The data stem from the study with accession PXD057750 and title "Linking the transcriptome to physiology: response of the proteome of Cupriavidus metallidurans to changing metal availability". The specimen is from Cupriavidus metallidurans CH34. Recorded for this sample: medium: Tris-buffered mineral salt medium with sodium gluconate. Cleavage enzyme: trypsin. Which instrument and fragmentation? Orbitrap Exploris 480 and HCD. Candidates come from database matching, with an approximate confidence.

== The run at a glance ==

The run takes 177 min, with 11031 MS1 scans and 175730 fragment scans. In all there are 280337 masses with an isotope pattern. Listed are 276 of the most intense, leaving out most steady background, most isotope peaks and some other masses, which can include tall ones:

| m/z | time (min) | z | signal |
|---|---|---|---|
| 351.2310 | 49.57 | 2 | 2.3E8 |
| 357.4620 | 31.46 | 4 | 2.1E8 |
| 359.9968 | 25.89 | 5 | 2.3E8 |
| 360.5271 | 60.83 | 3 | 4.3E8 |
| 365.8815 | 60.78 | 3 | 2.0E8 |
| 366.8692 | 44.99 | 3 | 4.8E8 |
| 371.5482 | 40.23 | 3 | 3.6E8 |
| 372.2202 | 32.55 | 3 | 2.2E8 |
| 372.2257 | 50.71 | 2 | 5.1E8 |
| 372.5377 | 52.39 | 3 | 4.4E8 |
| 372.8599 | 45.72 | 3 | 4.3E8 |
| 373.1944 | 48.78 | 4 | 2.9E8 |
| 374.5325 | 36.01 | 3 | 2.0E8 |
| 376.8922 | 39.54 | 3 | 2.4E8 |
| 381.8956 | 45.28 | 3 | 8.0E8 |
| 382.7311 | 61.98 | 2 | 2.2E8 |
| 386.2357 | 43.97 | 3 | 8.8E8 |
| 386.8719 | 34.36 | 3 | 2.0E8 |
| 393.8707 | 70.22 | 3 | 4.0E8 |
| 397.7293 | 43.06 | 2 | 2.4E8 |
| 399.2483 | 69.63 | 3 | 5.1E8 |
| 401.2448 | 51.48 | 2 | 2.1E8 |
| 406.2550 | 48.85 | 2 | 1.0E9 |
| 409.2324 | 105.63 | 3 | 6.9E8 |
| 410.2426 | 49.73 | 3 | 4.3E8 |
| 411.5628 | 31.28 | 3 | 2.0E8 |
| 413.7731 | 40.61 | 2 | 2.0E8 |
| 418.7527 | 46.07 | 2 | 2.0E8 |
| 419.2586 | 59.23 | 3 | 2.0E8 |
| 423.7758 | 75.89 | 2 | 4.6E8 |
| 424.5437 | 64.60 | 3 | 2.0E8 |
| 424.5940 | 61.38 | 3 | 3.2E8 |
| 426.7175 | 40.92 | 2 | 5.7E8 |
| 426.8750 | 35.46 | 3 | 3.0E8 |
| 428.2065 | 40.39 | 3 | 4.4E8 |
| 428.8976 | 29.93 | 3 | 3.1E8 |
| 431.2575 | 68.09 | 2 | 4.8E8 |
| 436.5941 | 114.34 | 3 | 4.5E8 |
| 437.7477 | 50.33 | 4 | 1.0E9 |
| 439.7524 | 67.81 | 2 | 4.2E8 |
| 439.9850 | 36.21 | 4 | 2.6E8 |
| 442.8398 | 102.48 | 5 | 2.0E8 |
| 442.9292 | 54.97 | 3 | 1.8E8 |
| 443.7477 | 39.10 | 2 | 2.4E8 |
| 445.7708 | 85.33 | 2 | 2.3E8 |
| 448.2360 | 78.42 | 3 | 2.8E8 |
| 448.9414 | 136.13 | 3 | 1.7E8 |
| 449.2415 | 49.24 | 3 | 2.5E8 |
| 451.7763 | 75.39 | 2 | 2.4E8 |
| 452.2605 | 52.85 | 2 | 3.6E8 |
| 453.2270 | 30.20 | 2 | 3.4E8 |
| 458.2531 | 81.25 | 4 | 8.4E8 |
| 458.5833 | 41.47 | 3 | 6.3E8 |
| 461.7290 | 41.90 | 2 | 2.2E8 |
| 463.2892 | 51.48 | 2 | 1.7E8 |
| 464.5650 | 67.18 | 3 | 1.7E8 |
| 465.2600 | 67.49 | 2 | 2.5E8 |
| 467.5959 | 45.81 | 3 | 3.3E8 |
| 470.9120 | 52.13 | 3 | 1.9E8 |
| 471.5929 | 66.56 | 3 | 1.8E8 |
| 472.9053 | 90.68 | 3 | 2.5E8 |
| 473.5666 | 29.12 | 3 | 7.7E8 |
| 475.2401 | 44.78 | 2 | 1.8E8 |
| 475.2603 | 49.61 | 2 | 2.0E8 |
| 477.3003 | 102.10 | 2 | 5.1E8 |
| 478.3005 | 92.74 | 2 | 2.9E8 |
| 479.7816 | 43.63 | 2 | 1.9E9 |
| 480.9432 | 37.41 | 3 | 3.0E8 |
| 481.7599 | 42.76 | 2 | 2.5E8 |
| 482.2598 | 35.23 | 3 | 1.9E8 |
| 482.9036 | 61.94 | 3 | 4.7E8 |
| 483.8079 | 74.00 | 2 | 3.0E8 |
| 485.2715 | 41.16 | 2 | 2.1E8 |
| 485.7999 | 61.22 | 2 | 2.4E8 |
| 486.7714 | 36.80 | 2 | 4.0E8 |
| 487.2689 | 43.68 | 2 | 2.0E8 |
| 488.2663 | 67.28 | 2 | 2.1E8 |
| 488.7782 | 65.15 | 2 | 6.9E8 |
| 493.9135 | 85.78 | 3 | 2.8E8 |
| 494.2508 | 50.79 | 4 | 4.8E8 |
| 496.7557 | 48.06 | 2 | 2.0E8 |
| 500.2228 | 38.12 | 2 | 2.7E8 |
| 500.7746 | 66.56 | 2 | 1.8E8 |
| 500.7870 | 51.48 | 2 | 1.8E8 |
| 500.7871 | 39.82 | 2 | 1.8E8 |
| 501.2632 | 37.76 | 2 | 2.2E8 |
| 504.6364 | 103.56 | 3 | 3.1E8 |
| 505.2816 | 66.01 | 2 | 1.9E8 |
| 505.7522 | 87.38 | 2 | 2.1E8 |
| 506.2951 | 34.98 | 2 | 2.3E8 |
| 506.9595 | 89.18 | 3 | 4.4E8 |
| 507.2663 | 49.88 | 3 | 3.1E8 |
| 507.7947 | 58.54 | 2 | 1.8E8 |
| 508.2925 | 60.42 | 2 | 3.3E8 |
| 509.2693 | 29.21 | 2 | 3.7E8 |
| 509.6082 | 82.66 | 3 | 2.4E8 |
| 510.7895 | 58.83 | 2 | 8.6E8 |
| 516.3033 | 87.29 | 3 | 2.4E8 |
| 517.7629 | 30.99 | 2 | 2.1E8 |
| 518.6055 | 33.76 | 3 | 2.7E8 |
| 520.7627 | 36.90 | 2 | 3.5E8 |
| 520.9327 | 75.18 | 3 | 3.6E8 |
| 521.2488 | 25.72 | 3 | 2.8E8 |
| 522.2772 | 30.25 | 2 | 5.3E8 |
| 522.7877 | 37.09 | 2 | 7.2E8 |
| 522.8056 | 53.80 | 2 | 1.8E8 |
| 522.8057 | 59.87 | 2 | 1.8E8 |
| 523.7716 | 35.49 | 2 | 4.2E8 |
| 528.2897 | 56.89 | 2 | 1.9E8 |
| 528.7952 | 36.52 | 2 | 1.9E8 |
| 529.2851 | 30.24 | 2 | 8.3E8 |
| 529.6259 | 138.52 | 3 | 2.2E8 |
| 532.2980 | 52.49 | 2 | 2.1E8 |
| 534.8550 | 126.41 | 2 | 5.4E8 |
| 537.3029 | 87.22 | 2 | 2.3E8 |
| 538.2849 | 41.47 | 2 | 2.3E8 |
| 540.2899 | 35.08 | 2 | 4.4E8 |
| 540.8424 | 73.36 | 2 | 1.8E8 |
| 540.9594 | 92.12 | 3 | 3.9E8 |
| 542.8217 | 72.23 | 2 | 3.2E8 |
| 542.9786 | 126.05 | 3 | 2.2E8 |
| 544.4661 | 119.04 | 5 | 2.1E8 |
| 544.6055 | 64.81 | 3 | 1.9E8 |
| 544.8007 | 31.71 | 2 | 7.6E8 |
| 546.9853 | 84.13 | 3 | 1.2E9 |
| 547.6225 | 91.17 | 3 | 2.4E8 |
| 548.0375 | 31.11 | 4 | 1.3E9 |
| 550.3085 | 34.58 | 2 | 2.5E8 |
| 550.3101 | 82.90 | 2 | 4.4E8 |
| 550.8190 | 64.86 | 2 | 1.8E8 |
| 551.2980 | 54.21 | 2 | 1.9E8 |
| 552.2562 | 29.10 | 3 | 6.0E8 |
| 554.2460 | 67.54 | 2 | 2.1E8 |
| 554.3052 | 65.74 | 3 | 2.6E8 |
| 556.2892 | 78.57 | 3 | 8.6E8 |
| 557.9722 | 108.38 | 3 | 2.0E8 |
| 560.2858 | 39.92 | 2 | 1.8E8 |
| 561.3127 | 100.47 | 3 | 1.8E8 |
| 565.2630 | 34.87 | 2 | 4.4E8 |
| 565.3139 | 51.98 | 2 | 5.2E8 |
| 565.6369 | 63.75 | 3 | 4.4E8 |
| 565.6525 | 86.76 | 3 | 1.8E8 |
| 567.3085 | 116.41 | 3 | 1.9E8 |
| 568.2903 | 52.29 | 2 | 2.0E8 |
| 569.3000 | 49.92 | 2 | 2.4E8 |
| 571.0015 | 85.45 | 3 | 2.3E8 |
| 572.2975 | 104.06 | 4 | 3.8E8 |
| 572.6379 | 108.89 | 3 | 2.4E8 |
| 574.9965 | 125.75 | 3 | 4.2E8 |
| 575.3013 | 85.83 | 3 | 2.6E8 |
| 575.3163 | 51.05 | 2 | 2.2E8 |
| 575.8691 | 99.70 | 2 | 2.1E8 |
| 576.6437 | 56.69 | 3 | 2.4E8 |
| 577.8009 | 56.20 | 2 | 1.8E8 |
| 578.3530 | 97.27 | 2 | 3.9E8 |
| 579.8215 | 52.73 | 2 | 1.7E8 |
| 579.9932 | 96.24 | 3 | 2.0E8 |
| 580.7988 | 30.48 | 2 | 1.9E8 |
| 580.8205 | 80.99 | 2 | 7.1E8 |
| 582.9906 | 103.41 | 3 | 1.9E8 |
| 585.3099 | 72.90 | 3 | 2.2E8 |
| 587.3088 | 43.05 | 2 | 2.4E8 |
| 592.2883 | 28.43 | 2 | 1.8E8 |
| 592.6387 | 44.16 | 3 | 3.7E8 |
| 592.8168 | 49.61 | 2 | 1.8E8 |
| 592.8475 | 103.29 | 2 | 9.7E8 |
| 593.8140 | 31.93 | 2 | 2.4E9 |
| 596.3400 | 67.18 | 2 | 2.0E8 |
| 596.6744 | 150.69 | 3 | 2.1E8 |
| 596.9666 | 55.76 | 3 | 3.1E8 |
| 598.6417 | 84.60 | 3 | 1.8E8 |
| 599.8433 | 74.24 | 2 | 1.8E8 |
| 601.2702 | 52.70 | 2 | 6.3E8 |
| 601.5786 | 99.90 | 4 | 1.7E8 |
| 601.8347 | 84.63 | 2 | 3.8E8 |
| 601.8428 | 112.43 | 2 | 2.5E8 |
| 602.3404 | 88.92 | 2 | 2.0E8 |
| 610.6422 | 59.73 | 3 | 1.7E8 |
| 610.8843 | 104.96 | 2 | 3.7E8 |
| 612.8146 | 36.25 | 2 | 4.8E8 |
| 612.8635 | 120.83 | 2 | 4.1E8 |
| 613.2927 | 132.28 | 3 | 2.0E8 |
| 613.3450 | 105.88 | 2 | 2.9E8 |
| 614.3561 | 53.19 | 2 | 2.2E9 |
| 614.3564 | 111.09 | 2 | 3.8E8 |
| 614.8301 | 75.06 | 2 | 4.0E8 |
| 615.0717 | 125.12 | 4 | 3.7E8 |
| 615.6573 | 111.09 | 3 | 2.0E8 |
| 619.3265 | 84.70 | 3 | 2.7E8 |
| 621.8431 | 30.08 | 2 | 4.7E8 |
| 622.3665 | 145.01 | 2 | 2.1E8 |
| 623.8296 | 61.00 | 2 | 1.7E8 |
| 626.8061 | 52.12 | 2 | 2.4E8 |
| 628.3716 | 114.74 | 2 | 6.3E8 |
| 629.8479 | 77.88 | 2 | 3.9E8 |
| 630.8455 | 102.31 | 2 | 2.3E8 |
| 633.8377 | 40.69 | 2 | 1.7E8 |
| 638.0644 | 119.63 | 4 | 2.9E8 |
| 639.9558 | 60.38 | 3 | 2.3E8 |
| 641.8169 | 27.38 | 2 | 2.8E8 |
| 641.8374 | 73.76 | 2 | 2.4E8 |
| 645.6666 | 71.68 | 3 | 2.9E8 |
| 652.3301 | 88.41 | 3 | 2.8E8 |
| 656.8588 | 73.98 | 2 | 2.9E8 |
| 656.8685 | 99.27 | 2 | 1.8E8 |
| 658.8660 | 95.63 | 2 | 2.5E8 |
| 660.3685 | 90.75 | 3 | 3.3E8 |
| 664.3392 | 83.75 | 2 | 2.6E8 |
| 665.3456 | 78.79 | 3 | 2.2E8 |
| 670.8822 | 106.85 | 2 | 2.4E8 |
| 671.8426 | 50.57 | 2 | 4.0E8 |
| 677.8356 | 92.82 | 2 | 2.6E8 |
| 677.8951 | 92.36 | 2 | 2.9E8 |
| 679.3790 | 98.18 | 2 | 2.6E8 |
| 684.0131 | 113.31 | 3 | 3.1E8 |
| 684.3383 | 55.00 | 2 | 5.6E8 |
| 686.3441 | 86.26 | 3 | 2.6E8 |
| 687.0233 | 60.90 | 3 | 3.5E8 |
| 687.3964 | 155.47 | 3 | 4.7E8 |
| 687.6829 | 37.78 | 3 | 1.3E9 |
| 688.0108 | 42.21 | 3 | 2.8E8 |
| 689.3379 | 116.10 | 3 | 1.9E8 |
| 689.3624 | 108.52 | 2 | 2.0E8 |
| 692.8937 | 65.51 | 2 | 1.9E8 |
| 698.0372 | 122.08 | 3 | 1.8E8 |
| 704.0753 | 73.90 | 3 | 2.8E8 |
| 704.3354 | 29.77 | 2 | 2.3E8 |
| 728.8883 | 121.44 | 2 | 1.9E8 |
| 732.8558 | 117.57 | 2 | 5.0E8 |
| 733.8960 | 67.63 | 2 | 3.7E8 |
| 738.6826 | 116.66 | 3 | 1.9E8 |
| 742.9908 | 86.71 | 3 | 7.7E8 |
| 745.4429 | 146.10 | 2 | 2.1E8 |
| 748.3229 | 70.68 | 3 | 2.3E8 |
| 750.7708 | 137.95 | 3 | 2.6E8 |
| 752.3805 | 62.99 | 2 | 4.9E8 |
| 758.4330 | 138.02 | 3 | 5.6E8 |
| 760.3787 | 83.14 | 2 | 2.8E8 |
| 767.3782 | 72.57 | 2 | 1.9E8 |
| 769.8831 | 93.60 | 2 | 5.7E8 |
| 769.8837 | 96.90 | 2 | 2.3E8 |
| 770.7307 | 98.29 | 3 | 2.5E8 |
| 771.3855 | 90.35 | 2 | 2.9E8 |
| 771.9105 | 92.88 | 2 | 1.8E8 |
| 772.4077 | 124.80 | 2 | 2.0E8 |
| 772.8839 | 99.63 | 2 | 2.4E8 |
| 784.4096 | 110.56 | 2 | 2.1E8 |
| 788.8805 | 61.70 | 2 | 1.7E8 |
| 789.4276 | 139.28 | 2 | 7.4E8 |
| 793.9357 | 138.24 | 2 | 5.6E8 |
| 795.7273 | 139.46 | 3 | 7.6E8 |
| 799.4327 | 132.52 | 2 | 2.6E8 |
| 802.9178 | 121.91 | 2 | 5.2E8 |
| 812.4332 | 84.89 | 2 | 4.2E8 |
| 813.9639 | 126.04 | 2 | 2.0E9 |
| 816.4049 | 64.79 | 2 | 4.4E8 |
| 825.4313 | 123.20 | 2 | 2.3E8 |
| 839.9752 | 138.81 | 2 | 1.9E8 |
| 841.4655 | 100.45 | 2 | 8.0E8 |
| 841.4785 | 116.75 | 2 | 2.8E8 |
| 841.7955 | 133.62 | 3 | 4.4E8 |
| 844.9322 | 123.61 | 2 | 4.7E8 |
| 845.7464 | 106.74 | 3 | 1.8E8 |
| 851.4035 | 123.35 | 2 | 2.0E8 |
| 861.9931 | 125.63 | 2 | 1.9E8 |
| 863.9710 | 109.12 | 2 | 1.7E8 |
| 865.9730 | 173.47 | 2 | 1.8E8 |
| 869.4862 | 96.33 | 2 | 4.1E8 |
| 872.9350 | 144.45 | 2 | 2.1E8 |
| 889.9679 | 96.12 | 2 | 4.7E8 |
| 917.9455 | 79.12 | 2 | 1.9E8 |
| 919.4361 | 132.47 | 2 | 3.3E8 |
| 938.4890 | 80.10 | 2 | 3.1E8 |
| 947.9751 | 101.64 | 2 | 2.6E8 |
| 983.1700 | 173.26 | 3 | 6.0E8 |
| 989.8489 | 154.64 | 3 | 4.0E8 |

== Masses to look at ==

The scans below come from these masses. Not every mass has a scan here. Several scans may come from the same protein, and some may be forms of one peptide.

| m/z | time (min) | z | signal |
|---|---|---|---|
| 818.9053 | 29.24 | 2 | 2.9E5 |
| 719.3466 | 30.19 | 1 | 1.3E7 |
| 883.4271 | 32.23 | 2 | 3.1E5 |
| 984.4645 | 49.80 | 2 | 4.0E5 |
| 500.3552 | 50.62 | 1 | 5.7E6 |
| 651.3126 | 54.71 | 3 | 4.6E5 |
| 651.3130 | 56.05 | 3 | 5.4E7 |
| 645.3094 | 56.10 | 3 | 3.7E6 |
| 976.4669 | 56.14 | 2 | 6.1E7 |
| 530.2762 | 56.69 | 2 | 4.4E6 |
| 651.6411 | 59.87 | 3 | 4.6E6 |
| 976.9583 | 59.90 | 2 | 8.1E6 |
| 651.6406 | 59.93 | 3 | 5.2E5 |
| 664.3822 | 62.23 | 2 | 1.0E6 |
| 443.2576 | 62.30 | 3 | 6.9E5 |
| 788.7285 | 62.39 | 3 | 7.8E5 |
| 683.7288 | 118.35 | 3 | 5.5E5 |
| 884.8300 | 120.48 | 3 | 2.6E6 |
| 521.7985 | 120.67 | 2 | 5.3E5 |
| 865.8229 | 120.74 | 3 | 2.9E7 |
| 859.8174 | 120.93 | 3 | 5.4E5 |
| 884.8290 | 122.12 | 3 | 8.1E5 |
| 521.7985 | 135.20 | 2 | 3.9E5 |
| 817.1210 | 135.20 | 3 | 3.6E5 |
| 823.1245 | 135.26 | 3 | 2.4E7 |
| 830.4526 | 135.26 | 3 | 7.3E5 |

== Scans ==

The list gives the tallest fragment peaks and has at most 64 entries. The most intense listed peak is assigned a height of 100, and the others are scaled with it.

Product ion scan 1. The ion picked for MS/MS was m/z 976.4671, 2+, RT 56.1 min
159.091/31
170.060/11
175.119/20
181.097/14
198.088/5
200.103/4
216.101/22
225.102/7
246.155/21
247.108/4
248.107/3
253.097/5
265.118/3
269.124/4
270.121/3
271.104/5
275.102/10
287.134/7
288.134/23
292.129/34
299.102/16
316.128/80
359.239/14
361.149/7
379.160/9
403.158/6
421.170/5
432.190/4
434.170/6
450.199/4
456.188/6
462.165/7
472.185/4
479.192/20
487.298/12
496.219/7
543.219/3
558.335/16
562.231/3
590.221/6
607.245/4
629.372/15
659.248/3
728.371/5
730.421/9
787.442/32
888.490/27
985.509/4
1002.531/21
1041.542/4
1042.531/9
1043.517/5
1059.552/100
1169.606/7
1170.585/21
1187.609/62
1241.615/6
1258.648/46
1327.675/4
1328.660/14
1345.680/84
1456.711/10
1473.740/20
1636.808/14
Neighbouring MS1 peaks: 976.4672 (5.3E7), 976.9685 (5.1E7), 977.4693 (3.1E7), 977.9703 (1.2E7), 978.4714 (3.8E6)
Matched peaks:
- 175.12: y1
- 246.16: y2
- 359.24: y3
- 487.30: y4
- 558.34: y5
- 629.37: y6
- 730.42: y7
- 787.44: y8
- 888.49: y9
- 1002.53: y10
- 1059.55: y11
- 1187.61: y12
- 1258.65: y13
- 1345.68: y14
- 1473.74: y15
- 1636.81: y16
- 316.13: b2
- 479.19: b3
- 607.25: b4
- 985.51: y10-NH3
- 1041.54: y11-H2O
- 1042.53: y11-NH3
- 1169.61: y12-H2O
- 1170.59: y12-NH3
- 1241.62: y13-NH3
- 1327.68: y14-H2O
- 1328.66: y14-NH3
- 1456.71: y15-NH3
- 728.37: y15-H2O 2+
- 590.22: b4-NH3
- 288.13: a2
- 200.10: internal AQ
- 269.12: internal QSA-H2O
- 287.13: internal QSA
- 292.13: internal YQ
- 361.15: internal YQS-H2O
- 379.16: internal YQS
- 403.16: internal EYQ-H2O
- 421.17: internal EYQ
- 450.20: internal YQSA
- 159.09: imm(W)
Peptide: WEYQSAQGNTGTAAQIAR
Estimated confidence: firm
From: ABC transporter, periplasmic substrate-binding protein (Rmet_1211, Q1LP29)

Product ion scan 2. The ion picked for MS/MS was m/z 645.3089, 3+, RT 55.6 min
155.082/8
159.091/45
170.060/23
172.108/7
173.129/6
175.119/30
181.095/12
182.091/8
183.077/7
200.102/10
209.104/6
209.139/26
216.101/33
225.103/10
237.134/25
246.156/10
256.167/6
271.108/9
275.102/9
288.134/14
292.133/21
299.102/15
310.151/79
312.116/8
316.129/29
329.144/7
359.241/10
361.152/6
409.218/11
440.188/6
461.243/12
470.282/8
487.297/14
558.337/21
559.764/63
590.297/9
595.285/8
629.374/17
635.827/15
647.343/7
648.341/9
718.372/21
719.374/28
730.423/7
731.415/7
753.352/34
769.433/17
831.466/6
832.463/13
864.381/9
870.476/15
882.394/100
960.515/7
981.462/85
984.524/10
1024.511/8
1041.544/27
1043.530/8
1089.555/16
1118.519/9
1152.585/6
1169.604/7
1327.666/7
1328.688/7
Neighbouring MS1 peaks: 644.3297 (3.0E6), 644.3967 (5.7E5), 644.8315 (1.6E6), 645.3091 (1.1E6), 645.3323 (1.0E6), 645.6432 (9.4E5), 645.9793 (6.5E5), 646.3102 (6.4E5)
Matched peaks:
- 175.12: y1
- 246.16: y2
- 359.24: y3
- 487.30: y4
- 558.34: y5
- 629.37: y6
- 769.43: y8
- 870.48: y9
- 984.52: y10
- 1041.54: y11
- 1169.60: y12
- 1327.67: y14
- 316.13: b2
- 1024.51: y11-NH3
- 1152.59: y12-NH3
- 288.13: a2
- 159.09: imm(W)
Peptide: WEYQSAQGNTGT[Dehydrated]AAQIAR
Estimated confidence: tentative
Alternatives: WEYQSAQGNT[Dehydrated]GTAAQIAR (speculative)
The fragments leave the site open.
From: ABC transporter, periplasmic substrate-binding protein (Rmet_1211, Q1LP29), if the peptide is right

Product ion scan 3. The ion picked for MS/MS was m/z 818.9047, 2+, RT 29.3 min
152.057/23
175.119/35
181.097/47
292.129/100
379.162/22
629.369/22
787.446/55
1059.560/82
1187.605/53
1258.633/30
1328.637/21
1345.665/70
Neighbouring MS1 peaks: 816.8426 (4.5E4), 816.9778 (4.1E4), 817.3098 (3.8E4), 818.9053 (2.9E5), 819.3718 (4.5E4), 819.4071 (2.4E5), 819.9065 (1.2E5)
Compared with scan 1, the neutral mass is about 315.12 Da lighter. Recurring here: scan 1's y1, y6, y8, y11, y12, y13 and y14. Shifted by that mass: that scan's b4 to 292.13 (b2 here).
Matched peaks:
- 175.12: y1
- 629.37: y6
- 787.45: y8
- 1059.56: y11
- 1187.61: y12
- 1258.63: y13
- 1345.67: y14
- 292.13: b2
- 379.16: b3
- 1328.64: y14-NH3
Peptide: YQSAQGNTGTAAQIAR
Estimated confidence: good
From: ABC transporter, periplasmic substrate-binding protein (Rmet_1211, Q1LP29)

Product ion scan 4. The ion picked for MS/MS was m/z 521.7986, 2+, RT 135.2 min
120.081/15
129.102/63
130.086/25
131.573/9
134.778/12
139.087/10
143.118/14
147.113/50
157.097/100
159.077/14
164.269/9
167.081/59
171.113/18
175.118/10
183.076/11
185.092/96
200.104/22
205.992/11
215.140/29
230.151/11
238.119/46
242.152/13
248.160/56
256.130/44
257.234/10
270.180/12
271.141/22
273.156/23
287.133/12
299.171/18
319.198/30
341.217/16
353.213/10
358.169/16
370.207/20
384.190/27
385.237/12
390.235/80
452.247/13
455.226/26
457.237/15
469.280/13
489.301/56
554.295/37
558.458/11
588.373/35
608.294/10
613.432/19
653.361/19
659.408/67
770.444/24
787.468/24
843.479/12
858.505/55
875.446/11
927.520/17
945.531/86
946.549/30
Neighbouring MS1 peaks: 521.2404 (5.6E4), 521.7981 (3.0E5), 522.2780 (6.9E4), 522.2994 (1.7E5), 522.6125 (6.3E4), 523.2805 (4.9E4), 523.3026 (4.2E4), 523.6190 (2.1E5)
Matched peaks:
- 147.11: y1
- 248.16: y2
- 319.20: y3
- 390.24: y4
- 489.30: y5
- 588.37: y6
- 659.41: y7
- 787.47: y8
- 858.51: y9
- 945.53: y10
- 185.09: b2
- 256.13: b3
- 384.19: b4
- 455.23: b5
- 554.30: b6
- 653.36: b7
- 129.10: y1-H2O
- 130.09: y1-NH3
- 230.15: y2-H2O
- 770.44: y8-NH3
- 385.24: y8-H2O 2+
- 927.52: y10-H2O
- 167.08: b2-H2O
- 238.12: b3-H2O
- 157.10: a2
- 143.12: internal AV-CO
- 159.08: internal SA
- 171.11: internal AV
- 200.10: internal AQ
- 242.15: internal VAA
- 270.18: internal AVV
- 271.14: internal AQA
- 287.13: internal SAQ
- 299.17: internal QAV
- 341.22: internal AVVA
- 370.21: internal AQAV
Peptide: PSAQAVVAATK
Estimated confidence: firm
From: ABC transporter, periplasmic substrate-binding protein (Rmet_1211, Q1LP29)

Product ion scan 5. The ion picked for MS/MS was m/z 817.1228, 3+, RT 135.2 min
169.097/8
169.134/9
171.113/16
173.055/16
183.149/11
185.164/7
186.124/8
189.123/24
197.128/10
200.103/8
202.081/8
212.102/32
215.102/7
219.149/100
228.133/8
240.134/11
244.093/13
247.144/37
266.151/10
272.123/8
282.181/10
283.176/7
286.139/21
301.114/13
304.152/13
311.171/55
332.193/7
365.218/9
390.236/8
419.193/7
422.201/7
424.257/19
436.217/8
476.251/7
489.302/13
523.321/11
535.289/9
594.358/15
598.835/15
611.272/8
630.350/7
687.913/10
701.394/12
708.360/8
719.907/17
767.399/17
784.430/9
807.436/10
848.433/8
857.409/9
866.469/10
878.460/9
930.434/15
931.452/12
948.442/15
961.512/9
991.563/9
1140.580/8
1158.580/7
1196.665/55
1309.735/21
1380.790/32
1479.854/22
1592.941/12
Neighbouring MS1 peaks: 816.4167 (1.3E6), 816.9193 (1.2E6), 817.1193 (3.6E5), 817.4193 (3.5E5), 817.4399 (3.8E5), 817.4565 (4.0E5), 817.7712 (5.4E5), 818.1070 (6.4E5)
Matched peaks:
- 390.24: y4
- 489.30: y5
- 1196.67: y13
- 598.84: y13 2+
- 1309.74: y14
- 1380.79: y15
- 1479.85: y16
- 1592.94: y17
- 247.14: b2
- 419.19: b4
- 857.41: b8
- 219.15: a2
- 272.12: internal VGD
- 301.11: internal GDQ
- 311.17: internal PNV
- 365.22: internal IAT[Dehydrated]P
- 424.26: internal PNVI
- 523.32: internal PNVIV
- 594.36: internal PNVIVA
Peptide: FVGDQPNVIVAIAT[Dehydrated]PSAQAVVAATK
Estimated confidence: speculative
Alternatives: FVGDQPNVIVAIATPS[Dehydrated]AQAVVAATK (speculative)
The fragments leave the site open.
From: ABC transporter, periplasmic substrate-binding protein (Rmet_1211, Q1LP29), if the peptide is right

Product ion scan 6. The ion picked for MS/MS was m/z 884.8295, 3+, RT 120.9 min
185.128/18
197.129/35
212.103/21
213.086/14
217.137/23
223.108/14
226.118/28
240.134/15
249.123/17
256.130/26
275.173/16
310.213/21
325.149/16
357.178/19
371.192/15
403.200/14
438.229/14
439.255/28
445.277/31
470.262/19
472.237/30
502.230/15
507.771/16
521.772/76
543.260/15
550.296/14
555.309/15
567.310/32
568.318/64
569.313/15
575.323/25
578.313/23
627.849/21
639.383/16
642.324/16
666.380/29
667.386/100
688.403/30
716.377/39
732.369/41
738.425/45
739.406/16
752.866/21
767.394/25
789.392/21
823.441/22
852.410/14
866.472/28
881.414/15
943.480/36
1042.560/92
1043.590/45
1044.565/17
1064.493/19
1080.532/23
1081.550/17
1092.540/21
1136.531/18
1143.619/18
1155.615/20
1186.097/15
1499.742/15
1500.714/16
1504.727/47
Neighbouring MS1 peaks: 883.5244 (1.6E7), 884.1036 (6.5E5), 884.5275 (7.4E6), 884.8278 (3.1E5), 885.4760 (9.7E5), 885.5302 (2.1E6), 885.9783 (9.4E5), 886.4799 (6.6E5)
Matched peaks: -
Peptide: no reliable match

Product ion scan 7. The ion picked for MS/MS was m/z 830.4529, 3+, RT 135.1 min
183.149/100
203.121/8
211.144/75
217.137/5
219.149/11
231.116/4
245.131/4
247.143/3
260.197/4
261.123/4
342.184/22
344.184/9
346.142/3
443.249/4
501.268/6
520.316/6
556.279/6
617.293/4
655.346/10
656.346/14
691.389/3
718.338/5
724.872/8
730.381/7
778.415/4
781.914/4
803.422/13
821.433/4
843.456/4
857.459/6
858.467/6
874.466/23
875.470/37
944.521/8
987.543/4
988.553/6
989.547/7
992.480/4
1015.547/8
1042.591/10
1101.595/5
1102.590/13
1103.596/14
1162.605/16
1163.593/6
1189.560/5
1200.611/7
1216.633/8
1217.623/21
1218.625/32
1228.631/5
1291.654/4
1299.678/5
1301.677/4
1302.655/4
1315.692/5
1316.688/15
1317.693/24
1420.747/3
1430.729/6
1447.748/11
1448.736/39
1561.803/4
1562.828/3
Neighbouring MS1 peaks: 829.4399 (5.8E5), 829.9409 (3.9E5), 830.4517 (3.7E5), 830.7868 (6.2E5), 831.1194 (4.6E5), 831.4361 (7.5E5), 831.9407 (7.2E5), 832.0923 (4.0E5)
Matched peaks: -
Peptide: none found

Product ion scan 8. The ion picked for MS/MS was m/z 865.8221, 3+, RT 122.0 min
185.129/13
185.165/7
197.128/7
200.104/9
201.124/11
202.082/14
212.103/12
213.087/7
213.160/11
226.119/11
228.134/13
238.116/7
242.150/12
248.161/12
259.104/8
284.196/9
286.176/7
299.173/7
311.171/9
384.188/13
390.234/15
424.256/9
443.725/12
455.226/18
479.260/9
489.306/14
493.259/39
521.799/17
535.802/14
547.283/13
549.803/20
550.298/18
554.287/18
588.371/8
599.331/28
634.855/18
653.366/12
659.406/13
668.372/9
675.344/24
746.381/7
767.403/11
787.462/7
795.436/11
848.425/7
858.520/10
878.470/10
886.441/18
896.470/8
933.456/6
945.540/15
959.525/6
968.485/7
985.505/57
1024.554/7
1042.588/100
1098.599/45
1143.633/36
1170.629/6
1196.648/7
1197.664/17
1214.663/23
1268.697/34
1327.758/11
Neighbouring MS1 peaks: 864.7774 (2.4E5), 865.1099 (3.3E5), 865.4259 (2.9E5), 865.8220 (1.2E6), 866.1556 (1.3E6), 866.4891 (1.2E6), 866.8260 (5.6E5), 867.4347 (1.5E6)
Relative to scan 4, this peptide measures about 1552.86 Da heavier. Recurring here: that scan's y2, y4, y5, y6, y7, y8 and y10.
Matched peaks:
- 248.16: y2
- 390.23: y4
- 489.31: y5
- 588.37: y6
- 659.41: y7
- 787.46: y8
- 945.54: y10
- 1042.59: y11
- 521.80: y11 2+
- 1143.63: y12
- 1214.66: y13
- 1327.76: y14
- 547.28: b5
- 675.34: b6
- 886.44: b8
- 443.73: b8 2+
- 985.51: b9
- 493.26: b9 2+
- 1098.60: b10
- 549.80: b10 2+
- 1197.66: b11
- 599.33: b11 2+
- 1268.70: b12
- 634.86: b12 2+
- 286.18: y6-NH3 2+
- 1196.65: y13-H2O
- 968.49: b9-NH3
- 896.47: b18-NH3 2+
- 185.13: internal AI
- 185.17: internal VI-CO
- 200.10: internal AQ
- 212.10: internal PN
- 213.16: internal VI
- 226.12: internal QP
- 242.15: internal VAA
- 284.20: internal IVA
- 299.17: internal QAV
- 311.17: internal PNV
- 384.19: internal PSAQ
- 424.26: internal PNVI
- 455.23: internal PSAQA
Peptide: KFVGDQPNVIVAIATPSAQAVVAATK
Estimated confidence: firm
From: ABC transporter, periplasmic substrate-binding protein (Rmet_1211, Q1LP29)

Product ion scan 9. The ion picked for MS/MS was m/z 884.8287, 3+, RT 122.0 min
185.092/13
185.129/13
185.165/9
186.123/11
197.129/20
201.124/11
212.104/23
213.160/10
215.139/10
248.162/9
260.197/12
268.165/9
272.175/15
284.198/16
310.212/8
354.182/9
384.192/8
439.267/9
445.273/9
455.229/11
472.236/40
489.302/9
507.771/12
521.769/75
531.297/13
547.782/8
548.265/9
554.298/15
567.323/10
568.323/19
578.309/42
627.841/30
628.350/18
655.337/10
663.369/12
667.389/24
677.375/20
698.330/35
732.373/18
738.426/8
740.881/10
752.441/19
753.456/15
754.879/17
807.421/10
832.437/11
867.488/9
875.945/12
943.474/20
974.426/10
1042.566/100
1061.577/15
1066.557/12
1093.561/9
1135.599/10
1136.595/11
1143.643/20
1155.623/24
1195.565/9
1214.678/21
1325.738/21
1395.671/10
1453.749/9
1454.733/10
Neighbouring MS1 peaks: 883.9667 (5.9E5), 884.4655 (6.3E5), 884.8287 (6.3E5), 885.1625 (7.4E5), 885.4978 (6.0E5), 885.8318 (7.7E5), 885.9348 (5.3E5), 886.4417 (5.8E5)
Matched peaks:
- 248.16: y2
- 489.30: y5
- 1143.64: y12
- 1214.68: y13
- 732.37: b6
- 943.47: b8
- 472.24: b8 2+
- 521.77: b9 2+
- 1155.62: b10
- 578.31: b10 2+
- 627.84: b11 2+
- 1325.74: b12
- 663.37: b12 2+
- 284.20: internal IVA
- 384.19: internal PSAQ
- 455.23: internal PSAQA
- 554.30: internal PSAQAV
Peptide: K[Carbamidomethyl]FVGDQPNVIVAIATPSAQAVVAATK
Estimated confidence: speculative
Alternatives: [Carbamidomethyl]-KFVGDQPNVIVAIATPSAQAVVAATK (speculative)
The fragments leave the site open.
From: ABC transporter, periplasmic substrate-binding protein (Rmet_1211, Q1LP29), if the peptide is right

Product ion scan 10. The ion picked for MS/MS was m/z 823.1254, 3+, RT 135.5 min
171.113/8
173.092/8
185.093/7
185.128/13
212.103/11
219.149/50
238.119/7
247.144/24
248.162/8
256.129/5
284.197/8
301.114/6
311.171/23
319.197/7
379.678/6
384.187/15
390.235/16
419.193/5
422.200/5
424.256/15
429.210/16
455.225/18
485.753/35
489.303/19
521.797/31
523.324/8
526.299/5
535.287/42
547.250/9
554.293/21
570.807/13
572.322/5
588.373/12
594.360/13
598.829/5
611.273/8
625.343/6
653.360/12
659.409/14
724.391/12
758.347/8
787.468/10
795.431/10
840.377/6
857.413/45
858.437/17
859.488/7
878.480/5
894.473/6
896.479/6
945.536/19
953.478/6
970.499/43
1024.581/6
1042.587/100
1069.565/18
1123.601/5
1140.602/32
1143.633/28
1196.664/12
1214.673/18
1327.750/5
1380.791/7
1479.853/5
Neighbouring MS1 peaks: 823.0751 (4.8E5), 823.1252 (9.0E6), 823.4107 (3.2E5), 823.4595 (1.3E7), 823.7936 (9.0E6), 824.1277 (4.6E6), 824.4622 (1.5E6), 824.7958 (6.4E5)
Against scan 8, this peptide measures about 128.09 Da lighter. Recurring here: scan 8's y7, y8, y10, y11, y11 2+, y12, y13 and y14. Moved by the same mass: scan 8's b5 to 419.19 (b4 here), b6 to 547.25 (b5 here), b8 to 758.35 (b7 here), b9 to 857.41 (b8 here), b10 to 970.50 (b9 here).
Matched peaks:
- 248.16: y2
- 319.20: y3
- 390.24: y4
- 489.30: y5
- 588.37: y6
- 659.41: y7
- 787.47: y8
- 945.54: y10
- 1042.59: y11
- 521.80: y11 2+
- 1143.63: y12
- 572.32: y12 2+
- 1214.67: y13
- 1327.75: y14
- 247.14: b2
- 419.19: b4
- 547.25: b5
- 758.35: b7
- 857.41: b8
- 970.50: b9
- 1069.57: b10
- 1140.60: b11
- 1024.58: y11-H2O
- 1196.66: y13-H2O
- 598.83: y13-H2O 2+
- 1380.79: y15-H2O
- 1479.85: y16-H2O
- 953.48: b9-NH3
- 219.15: a2
- 171.11: internal VA
- 173.09: internal AT
- 185.09: internal PS
- 185.13: internal AI
- 212.10: internal PN
- 238.12: internal PSA-H2O
- 256.13: internal PSA
- 284.20: internal IVA
- 301.11: internal GDQ
- 311.17: internal PNV
- 384.19: internal PSAQ
- 424.26: internal PNVI
- 455.23: internal PSAQA
- 523.32: internal PNVIV
- 554.29: internal PSAQAV
- 594.36: internal PNVIVA
Peptide: FVGDQPNVIVAIATPSAQAVVAATK
Estimated confidence: firm
From: ABC transporter, periplasmic substrate-binding protein (Rmet_1211, Q1LP29)

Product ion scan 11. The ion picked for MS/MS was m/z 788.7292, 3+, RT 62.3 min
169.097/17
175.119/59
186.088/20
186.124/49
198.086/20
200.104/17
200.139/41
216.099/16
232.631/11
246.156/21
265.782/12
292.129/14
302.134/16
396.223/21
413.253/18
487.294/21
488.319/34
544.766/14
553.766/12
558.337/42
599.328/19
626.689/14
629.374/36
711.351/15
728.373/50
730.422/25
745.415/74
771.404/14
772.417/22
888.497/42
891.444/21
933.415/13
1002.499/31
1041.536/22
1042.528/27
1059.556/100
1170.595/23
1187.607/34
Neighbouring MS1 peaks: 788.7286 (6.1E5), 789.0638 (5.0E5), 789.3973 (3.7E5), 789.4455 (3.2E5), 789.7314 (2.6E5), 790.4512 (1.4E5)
Matched peaks:
- 175.12: y1
- 246.16: y2
- 487.29: y4
- 558.34: y5
- 629.37: y6
- 730.42: y7
- 888.50: y9
- 1059.56: y11
- 1187.61: y12
- 413.25: b3
- 599.33: b4
- 728.37: b5
- 891.44: b6
- 553.77: b8 2+
- 1041.54: y11-H2O
- 1042.53: y11-NH3
- 1170.60: y12-NH3
- 396.22: b3-NH3
- 711.35: b5-NH3
- 544.77: b8-H2O 2+
- 186.09: internal QG
- 198.09: internal QS-H2O
- 200.10: internal AQ
- 216.10: internal QS
- 292.13: internal YQ
Peptide: [Carbamidomethyl]-NLKWEYQSAQGNTGTAAQIAR
Estimated confidence: tentative
Alternatives: NLK[Carbamidomethyl]WEYQSAQGNTGTAAQIAR (speculative)
The fragments leave the site open.
From: ABC transporter, periplasmic substrate-binding protein (Rmet_1211, Q1LP29), if the peptide is right

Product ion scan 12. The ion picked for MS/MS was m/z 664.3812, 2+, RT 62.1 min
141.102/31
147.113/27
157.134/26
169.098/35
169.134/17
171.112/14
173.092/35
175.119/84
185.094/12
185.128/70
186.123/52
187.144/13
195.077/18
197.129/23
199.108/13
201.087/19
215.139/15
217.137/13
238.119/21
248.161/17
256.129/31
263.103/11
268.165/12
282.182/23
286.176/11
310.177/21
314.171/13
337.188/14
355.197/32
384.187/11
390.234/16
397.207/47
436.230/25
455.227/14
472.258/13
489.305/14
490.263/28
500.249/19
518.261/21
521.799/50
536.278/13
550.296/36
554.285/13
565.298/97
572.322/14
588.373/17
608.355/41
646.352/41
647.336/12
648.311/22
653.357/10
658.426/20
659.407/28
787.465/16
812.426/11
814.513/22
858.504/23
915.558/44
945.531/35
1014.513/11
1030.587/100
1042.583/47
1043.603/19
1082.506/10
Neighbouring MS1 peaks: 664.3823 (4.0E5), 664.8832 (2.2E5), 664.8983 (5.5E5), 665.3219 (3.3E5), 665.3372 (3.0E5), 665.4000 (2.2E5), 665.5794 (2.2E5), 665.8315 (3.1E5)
Relative to scan 4, this peptide measures about 285.17 Da heavier. Shared peaks include that scan's y2, y4, y5, y6, y7, y8, y9 and y10.
Matched peaks:
- 147.11: y1
- 248.16: y2
- 390.23: y4
- 489.31: y5
- 588.37: y6
- 659.41: y7
- 787.47: y8
- 858.50: y9
- 945.53: y10
- 1042.58: y11
- 521.80: y11 2+
- 572.32: y12 2+
- 185.13: b2
- 286.18: b3
- 268.17: b3-H2O
- 157.13: a2
- 238.12: internal PSA-H2O
- 256.13: internal PSA
- 384.19: internal PSAQ
- 455.23: internal PSAQA
Peptide: IATPSAQAVVAATK
Estimated confidence: firm
From: ABC transporter, periplasmic substrate-binding protein (Rmet_1211, Q1LP29)

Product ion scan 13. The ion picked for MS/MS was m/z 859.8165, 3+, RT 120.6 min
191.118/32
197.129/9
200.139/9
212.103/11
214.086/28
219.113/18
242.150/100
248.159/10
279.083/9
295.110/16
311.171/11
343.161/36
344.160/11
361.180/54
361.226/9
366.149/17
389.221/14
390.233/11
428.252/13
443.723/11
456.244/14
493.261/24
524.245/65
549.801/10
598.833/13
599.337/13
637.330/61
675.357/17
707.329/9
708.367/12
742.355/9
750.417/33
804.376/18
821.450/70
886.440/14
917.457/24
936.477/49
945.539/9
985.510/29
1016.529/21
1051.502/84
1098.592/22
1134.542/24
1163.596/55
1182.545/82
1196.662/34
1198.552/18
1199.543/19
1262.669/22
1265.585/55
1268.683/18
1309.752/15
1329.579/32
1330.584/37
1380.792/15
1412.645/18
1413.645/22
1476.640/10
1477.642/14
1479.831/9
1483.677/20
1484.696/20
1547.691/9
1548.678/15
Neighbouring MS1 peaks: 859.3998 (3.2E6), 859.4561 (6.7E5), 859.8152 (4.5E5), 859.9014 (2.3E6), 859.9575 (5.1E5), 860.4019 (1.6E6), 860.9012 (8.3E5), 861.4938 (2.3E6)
Matched peaks:
- 248.16: y2
- 390.23: y4
- 945.54: y10
- 1196.66: y13
- 598.83: y13 2+
- 1309.75: y14
- 1380.79: y15
- 1479.83: y16
- 675.36: b6
- 886.44: b8
- 443.72: b8 2+
- 985.51: b9
- 493.26: b9 2+
- 1098.59: b10
- 549.80: b10 2+
- 599.34: b11 2+
- 1268.68: b12
Peptide: KFVGDQPNVIVAIAT[Dehydrated]PSAQAVVAATK
Estimated confidence: speculative
From: ABC transporter, periplasmic substrate-binding protein (Rmet_1211, Q1LP29), if the peptide is right

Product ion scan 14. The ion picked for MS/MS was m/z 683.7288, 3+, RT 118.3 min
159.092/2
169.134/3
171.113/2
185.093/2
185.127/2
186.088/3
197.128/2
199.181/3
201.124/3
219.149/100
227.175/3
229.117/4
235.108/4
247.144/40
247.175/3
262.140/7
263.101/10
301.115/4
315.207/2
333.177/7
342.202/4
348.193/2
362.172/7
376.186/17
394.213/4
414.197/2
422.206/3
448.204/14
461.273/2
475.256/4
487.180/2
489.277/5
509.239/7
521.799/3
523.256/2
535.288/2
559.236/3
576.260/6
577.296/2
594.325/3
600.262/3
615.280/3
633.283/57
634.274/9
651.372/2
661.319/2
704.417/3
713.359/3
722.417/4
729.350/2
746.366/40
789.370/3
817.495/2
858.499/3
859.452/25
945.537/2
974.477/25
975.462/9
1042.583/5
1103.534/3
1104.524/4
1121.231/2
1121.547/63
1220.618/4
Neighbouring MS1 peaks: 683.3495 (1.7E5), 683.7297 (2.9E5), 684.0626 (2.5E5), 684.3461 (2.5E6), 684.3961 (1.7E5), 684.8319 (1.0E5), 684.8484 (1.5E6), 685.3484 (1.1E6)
Compared with scan 10, the neutral mass is about 418.19 Da lighter. Shared peaks include scan 10's y10, y11 and y11 2+. Shifted by that mass: scan 10's b10 to 651.37 (b6 here), b11 to 722.42 (b7 here).
Matched peaks:
- 858.50: y9
- 945.54: y10
- 1042.58: y11
- 521.80: y11 2+
- 651.37: b6
- 722.42: b7
- 422.21: b4-NH3
- 535.29: b5-NH3
- 704.42: b7-H2O
- 817.50: b8-H2O
Peptide: QPNVIVAIATPSAQAVVAATK
Estimated confidence: fair
From: ABC transporter, periplasmic substrate-binding protein (Rmet_1211, Q1LP29), if the peptide is right

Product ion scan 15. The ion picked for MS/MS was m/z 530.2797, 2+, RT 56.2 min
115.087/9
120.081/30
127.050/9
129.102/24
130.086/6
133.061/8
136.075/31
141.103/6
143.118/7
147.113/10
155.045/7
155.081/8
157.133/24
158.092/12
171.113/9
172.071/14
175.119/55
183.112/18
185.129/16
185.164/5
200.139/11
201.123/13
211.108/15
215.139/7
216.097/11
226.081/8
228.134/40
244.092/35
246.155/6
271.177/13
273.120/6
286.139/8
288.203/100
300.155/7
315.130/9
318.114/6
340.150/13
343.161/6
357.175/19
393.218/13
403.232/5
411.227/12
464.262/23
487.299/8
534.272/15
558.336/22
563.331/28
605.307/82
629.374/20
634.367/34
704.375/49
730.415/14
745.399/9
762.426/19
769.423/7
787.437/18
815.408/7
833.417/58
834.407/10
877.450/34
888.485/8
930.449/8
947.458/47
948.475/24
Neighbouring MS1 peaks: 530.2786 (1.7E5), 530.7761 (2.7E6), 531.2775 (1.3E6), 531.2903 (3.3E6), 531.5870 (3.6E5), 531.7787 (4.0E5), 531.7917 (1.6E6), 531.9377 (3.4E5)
Relative to scan 3, the neutral mass is about 577.25 Da lighter. Shared peaks include scan 3's y1, y6 and y8.
Matched peaks:
- 175.12: y1
- 246.16: y2
- 487.30: y4
- 558.34: y5
- 629.37: y6
- 730.42: y7
- 787.44: y8
- 888.49: y9
- 172.07: b2
- 273.12: b3
- 158.09: y1-NH3
- 769.42: y8-H2O
- 155.05: b2-NH3
Peptide: GNTGTAAQIAR
Estimated confidence: firm
From: ABC transporter, periplasmic substrate-binding protein (Rmet_1211, Q1LP29)

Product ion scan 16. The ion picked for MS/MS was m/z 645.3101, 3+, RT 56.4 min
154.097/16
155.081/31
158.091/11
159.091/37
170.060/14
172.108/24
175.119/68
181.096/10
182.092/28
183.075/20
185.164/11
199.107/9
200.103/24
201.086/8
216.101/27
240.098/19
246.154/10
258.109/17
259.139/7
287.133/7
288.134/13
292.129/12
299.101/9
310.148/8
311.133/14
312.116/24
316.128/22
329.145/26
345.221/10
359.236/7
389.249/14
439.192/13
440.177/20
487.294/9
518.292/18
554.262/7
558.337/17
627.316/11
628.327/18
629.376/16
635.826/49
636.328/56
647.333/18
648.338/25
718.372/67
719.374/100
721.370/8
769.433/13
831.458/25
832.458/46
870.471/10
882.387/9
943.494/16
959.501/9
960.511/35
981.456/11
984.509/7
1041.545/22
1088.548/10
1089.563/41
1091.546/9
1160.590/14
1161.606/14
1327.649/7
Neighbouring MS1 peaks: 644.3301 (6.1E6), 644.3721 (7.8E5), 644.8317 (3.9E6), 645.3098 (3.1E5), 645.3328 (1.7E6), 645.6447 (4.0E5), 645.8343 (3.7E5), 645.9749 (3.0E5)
Against scan 1, this peptide measures about 18.01 Da lighter. Shared peaks include that scan's b2, y1, y2, y3, y4, y5 and y6. Shifted by that mass: that scan's y8 to 769.43, y9 to 870.47, y10 to 984.51, y11 to 1041.55, y14 to 1327.65.
Matched peaks:
- 175.12: y1
- 246.15: y2
- 359.24: y3
- 487.29: y4
- 558.34: y5
- 629.38: y6
- 769.43: y8
- 870.47: y9
- 984.51: y10
- 1041.55: y11
- 1327.65: y14
- 316.13: b2
- 158.09: y1-NH3
- 719.37: y15-H2O 2+
- 288.13: a2
- 287.13: internal QSA
- 159.09: imm(W)
Peptide: WEYQSAQGNTGT[Dehydrated]AAQIAR
Estimated confidence: fair
Alternatives: WEYQSAQGNT[Dehydrated]GTAAQIAR (speculative)
The fragments leave the site open.
From: ABC transporter, periplasmic substrate-binding protein (Rmet_1211, Q1LP29)

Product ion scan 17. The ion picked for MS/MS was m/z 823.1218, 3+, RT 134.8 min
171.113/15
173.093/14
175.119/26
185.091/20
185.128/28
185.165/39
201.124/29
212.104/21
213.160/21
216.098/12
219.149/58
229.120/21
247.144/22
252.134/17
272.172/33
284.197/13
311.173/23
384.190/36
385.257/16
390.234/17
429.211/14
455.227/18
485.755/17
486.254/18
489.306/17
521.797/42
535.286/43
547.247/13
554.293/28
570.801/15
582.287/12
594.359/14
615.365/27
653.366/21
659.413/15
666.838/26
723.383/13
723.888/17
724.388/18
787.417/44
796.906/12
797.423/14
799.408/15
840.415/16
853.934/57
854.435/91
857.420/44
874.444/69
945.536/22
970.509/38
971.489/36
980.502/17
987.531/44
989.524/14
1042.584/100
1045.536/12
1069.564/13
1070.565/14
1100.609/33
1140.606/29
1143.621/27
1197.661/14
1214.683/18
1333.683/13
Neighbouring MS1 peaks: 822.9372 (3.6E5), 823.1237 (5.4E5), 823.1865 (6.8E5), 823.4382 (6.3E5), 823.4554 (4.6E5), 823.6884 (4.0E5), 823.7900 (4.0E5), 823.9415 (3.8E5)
Same precursor as scan 10. Shared peaks include scan 10's y4, y5, y7, y10, y11, y11 2+, y12 and y13.
Matched peaks:
- 390.23: y4
- 489.31: y5
- 659.41: y7
- 945.54: y10
- 1042.58: y11
- 521.80: y11 2+
- 1143.62: y12
- 1214.68: y13
- 247.14: b2
- 547.25: b5
- 857.42: b8
- 970.51: b9
- 1069.56: b10
- 1140.61: b11
- 1197.66: y13-NH3
- 219.15: a2
- 284.20: internal IVA
- 311.17: internal PNV
- 384.19: internal PSAQ
- 455.23: internal PSAQA
- 554.29: internal PSAQAV
- 594.36: internal PNVIVA
- 1070.57: b10 isotope
Peptide: FVGDQPNVIVAIATPSAQAVVAATK
Estimated confidence: firm
From: ABC transporter, periplasmic substrate-binding protein (Rmet_1211, Q1LP29)
Likely co-fragmented peptide: VITGYGHAPEHVALFNPATNVLISGDMVLPR, 4+, precursor 822.94. Ions: y1 175.12, b2 213.16, y2 272.17, y3 385.26, y5 615.37, y7 787.42, b8 799.41, y8 874.44, y9 987.53, y10 1100.61

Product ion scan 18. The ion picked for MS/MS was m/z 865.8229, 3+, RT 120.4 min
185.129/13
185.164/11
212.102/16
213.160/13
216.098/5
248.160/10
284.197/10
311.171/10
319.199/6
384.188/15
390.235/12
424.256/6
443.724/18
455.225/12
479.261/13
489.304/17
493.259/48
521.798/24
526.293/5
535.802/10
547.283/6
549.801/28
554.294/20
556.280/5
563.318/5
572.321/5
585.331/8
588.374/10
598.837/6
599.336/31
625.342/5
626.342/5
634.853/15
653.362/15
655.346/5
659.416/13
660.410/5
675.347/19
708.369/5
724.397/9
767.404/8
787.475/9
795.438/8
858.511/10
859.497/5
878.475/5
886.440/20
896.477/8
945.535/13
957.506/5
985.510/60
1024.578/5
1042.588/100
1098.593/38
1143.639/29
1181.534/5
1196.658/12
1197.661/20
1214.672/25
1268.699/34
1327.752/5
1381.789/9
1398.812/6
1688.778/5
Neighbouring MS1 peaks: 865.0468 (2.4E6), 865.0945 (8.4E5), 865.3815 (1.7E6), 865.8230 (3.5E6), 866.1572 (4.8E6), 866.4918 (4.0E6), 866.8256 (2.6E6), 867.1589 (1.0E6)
The same precursor as scan 8, but 2 min earlier. The peaks in common include scan 8's y7, y8, y10, y11, y11 2+, y12, y13 and y14.
Matched peaks:
- 248.16: y2
- 319.20: y3
- 390.24: y4
- 489.30: y5
- 588.37: y6
- 659.42: y7
- 787.48: y8
- 858.51: y9
- 945.54: y10
- 1042.59: y11
- 521.80: y11 2+
- 1143.64: y12
- 572.32: y12 2+
- 1214.67: y13
- 1327.75: y14
- 547.28: b5
- 675.35: b6
- 886.44: b8
- 443.72: b8 2+
- 985.51: b9
- 493.26: b9 2+
- 1098.59: b10
- 549.80: b10 2+
- 1197.66: b11
- 599.34: b11 2+
- 1268.70: b12
- 634.85: b12 2+
- 1381.79: b13
- 1024.58: y11-H2O
- 563.32: y12-H2O 2+
- 1196.66: y13-H2O
- 598.84: y13-H2O 2+
- 626.34: b12-NH3 2+
- 896.48: b18-NH3 2+
- 185.13: internal AI
- 185.16: internal VI-CO
- 212.10: internal PN
- 213.16: internal VI
- 284.20: internal IVA
- 311.17: internal PNV
- 384.19: internal PSAQ
- 424.26: internal PNVI
- 455.23: internal PSAQA
- 554.29: internal PSAQAV
Peptide: KFVGDQPNVIVAIATPSAQAVVAATK
Estimated confidence: firm
From: ABC transporter, periplasmic substrate-binding protein (Rmet_1211, Q1LP29)

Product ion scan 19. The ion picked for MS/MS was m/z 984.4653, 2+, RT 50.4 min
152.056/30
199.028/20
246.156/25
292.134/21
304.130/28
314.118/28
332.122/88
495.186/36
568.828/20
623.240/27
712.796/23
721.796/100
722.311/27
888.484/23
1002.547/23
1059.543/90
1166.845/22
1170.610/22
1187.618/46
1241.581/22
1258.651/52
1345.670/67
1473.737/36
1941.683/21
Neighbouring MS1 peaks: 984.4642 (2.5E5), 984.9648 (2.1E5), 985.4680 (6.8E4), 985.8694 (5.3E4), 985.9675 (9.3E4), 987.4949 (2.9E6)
Relative to scan 1, the neutral mass is about 16.00 Da heavier. The peaks in common include scan 1's y2, y9, y10, y11, y12, y13, y14 and y15. Shifted by that mass: scan 1's b2 to 332.12, b3 to 495.19, b4 to 623.24.
Matched peaks:
- 246.16: y2
- 888.48: y9
- 1002.55: y10
- 1059.54: y11
- 1187.62: y12
- 1258.65: y13
- 1345.67: y14
- 1473.74: y15
- 332.12: b2
- 495.19: b3
- 623.24: b4
- 314.12: b2-H2O
- 304.13: a2
Peptide: W[Oxidation]EYQSAQGNTGTAAQIAR
Estimated confidence: fair
From: ABC transporter, periplasmic substrate-binding protein (Rmet_1211, Q1LP29), if the peptide is right

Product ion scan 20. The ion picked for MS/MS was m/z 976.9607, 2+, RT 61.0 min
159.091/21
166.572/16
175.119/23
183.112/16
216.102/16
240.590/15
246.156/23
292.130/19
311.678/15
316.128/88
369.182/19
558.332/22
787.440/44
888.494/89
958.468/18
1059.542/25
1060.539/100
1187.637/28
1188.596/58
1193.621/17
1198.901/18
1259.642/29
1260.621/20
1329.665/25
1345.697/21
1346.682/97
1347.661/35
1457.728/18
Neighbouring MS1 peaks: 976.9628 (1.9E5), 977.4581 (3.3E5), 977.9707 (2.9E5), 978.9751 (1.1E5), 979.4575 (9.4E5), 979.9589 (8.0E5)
Relative to scan 1, this peptide measures about 0.99 Da heavier. The peaks in common include scan 1's b2, y1, y2, y5, y8 and y9. Moved by the same mass: scan 1's y11 to 1060.54, y12 to 1188.60, y13 to 1259.64, y14 to 1346.68.
Matched peaks:
- 175.12: y1
- 246.16: y2
- 558.33: y5
- 787.44: y8
- 888.49: y9
- 1060.54: y11
- 1188.60: y12
- 1259.64: y13
- 1346.68: y14
- 316.13: b2
- 1329.67: y14-NH3
- 292.13: internal YQ
- 159.09: imm(W)
Peptide: WEYQSAQGN[Deamidated]TGTAAQIAR
Estimated confidence: firm
From: ABC transporter, periplasmic substrate-binding protein (Rmet_1211, Q1LP29)

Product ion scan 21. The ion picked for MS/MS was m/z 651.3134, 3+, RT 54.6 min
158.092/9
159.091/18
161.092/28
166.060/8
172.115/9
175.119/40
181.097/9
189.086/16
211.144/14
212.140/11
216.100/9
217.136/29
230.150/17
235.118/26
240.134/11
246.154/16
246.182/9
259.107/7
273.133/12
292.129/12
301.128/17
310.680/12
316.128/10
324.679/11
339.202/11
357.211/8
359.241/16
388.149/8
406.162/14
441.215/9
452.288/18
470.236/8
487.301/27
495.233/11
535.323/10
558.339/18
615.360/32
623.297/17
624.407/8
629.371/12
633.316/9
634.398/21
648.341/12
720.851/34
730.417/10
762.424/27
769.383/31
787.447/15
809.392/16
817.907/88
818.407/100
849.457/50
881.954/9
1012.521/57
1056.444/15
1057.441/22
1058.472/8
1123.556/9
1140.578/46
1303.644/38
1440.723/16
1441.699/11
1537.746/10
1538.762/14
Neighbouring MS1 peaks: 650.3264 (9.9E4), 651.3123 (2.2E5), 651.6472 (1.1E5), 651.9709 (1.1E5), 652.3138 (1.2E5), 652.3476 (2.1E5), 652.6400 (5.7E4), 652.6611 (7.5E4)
The same neutral mass as scan 1, at another charge, but 2 min earlier. Shared peaks include scan 1's y1, y2, y3, y4, y5, y6, y7 and y8.
Matched peaks:
- 175.12: y1
- 246.15: y2
- 359.24: y3
- 487.30: y4
- 558.34: y5
- 629.37: y6
- 730.42: y7
- 787.45: y8
- 316.13: b2
- 158.09: y1-NH3
- 159.09: imm(W)
Peptide: WEYQSAQGNTGTAAQIAR
Estimated confidence: firm
From: ABC transporter, periplasmic substrate-binding protein (Rmet_1211, Q1LP29)

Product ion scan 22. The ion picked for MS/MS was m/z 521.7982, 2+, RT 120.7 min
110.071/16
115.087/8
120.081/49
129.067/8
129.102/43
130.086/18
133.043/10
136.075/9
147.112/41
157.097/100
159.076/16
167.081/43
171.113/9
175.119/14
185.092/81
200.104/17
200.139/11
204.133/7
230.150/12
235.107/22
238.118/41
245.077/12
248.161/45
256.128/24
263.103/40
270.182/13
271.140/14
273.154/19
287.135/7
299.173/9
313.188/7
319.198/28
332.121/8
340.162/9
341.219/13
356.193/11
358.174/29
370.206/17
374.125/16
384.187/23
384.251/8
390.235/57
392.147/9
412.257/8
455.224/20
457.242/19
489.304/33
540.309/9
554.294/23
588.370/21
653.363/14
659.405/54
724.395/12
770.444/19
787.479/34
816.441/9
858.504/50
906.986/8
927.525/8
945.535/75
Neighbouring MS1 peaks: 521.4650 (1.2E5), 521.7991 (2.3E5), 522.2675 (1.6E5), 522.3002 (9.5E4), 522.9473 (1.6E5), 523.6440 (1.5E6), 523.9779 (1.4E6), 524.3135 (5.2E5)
The same precursor as scan 4, but 14 min earlier. The peaks in common include that scan's y2, y3, y4, y5, y6, y7, y9 and y10.
Matched peaks:
- 147.11: y1
- 248.16: y2
- 319.20: y3
- 390.24: y4
- 489.30: y5
- 588.37: y6
- 659.41: y7
- 858.50: y9
- 945.54: y10
- 185.09: b2
- 256.13: b3
- 384.19: b4
- 455.22: b5
- 554.29: b6
- 653.36: b7
- 724.40: b8
- 129.10: y1-H2O
- 130.09: y1-NH3
- 230.15: y2-H2O
- 770.44: y8-NH3
- 927.53: y10-H2O
- 167.08: b2-H2O
- 238.12: b3-H2O
- 157.10: a2
- 356.19: a4
- 159.08: internal SA
- 171.11: internal AV
- 200.10: internal AQ
- 270.18: internal AVV
- 271.14: internal AQA
- 287.14: internal SAQ
- 299.17: internal QAV
- 341.22: internal AVVA
- 358.17: internal SAQA
- 370.21: internal AQAV
Peptide: PSAQAVVAATK
Estimated confidence: firm
From: ABC transporter, periplasmic substrate-binding protein (Rmet_1211, Q1LP29)

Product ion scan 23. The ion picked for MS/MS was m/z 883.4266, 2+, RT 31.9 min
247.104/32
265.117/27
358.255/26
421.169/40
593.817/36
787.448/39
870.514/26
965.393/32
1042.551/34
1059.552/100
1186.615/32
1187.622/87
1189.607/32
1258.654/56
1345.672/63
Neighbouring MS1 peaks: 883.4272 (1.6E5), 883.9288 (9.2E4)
Compared with scan 3, the neutral mass is about 129.04 Da heavier. Recurring here: scan 3's y8, y11, y12, y13 and y14. Moved by the same mass: scan 3's b2 to 421.17 (b3 here).
Matched peaks:
- 787.45: y8
- 1059.55: y11
- 1187.62: y12
- 1258.65: y13
- 1345.67: y14
- 421.17: b3
- 265.12: a2
Peptide: EYQSAQGNTGTAAQIAR
Estimated confidence: good
From: ABC transporter, periplasmic substrate-binding protein (Rmet_1211, Q1LP29)

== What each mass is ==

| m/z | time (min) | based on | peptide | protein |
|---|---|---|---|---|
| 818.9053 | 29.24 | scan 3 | YQSAQGNTGTAAQIAR | ABC transporter, periplasmic substrate-binding protein (Q1LP29) |
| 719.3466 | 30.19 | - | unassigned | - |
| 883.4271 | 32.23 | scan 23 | EYQSAQGNTGTAAQIAR | ABC transporter, periplasmic substrate-binding protein (Q1LP29) |
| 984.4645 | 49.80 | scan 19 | W[Oxidation]EYQSAQGNTGTAAQIAR (uncertain) | ABC transporter, periplasmic substrate-binding protein (Q1LP29), if the peptide is right |
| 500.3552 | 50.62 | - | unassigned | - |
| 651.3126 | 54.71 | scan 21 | WEYQSAQGNTGTAAQIAR | ABC transporter, periplasmic substrate-binding protein (Q1LP29) |
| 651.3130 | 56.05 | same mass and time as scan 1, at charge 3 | WEYQSAQGNTGTAAQIAR | ABC transporter, periplasmic substrate-binding protein (Q1LP29) |
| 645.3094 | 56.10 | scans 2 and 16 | WEYQSAQGNTGT[Dehydrated]AAQIAR (site uncertain) | ABC transporter, periplasmic substrate-binding protein (Q1LP29) |
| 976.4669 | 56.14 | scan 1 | WEYQSAQGNTGTAAQIAR | ABC transporter, periplasmic substrate-binding protein (Q1LP29) |
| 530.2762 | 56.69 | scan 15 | GNTGTAAQIAR | ABC transporter, periplasmic substrate-binding protein (Q1LP29) |
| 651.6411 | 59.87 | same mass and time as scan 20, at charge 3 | WEYQSAQGN[Deamidated]TGTAAQIAR | ABC transporter, periplasmic substrate-binding protein (Q1LP29) |
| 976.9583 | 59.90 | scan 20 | WEYQSAQGN[Deamidated]TGTAAQIAR | ABC transporter, periplasmic substrate-binding protein (Q1LP29) |
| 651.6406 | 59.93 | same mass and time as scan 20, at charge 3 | WEYQSAQGN[Deamidated]TGTAAQIAR | ABC transporter, periplasmic substrate-binding protein (Q1LP29) |
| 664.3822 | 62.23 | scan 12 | IATPSAQAVVAATK | ABC transporter, periplasmic substrate-binding protein (Q1LP29) |
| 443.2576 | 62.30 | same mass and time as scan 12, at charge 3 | IATPSAQAVVAATK | ABC transporter, periplasmic substrate-binding protein (Q1LP29) |
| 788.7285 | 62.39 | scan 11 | [Carbamidomethyl]-NLKWEYQSAQGNTGTAAQIAR (only a guess) | ABC transporter, periplasmic substrate-binding protein (Q1LP29), if the peptide is right |
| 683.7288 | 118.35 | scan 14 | QPNVIVAIATPSAQAVVAATK (uncertain) | ABC transporter, periplasmic substrate-binding protein (Q1LP29), if the peptide is right |
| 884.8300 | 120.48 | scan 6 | unassigned | - |
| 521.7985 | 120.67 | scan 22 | PSAQAVVAATK | ABC transporter, periplasmic substrate-binding protein (Q1LP29) |
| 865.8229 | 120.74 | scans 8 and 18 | KFVGDQPNVIVAIATPSAQAVVAATK | ABC transporter, periplasmic substrate-binding protein (Q1LP29) |
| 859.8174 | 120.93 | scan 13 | KFVGDQPNVIVAIAT[Dehydrated]PSAQAVVAATK (only a guess) | ABC transporter, periplasmic substrate-binding protein (Q1LP29), if the peptide is right |
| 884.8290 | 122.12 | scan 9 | K[Carbamidomethyl]FVGDQPNVIVAIATPSAQAVVAATK (only a guess) | ABC transporter, periplasmic substrate-binding protein (Q1LP29), if the peptide is right |
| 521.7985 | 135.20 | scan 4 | PSAQAVVAATK | ABC transporter, periplasmic substrate-binding protein (Q1LP29) |
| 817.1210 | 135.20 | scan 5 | FVGDQPNVIVAIAT[Dehydrated]PSAQAVVAATK (only a guess) | ABC transporter, periplasmic substrate-binding protein (Q1LP29), if the peptide is right |
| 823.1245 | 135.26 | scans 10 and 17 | FVGDQPNVIVAIATPSAQAVVAATK | ABC transporter, periplasmic substrate-binding protein (Q1LP29) |
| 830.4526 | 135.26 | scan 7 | unassigned | - |

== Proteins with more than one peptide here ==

- Scans 1, 3, 4, 8, 10, 12, 15, 16, 17, 18, 20, 21, 22 and 23: 8 peptides of ABC transporter, periplasmic substrate-binding protein (Rmet_1211, Q1LP29). These scans cover residues 66-109 of its 323 residues. Scans 2, 5, 9, 11, 13, 14 and 19 may belong here too.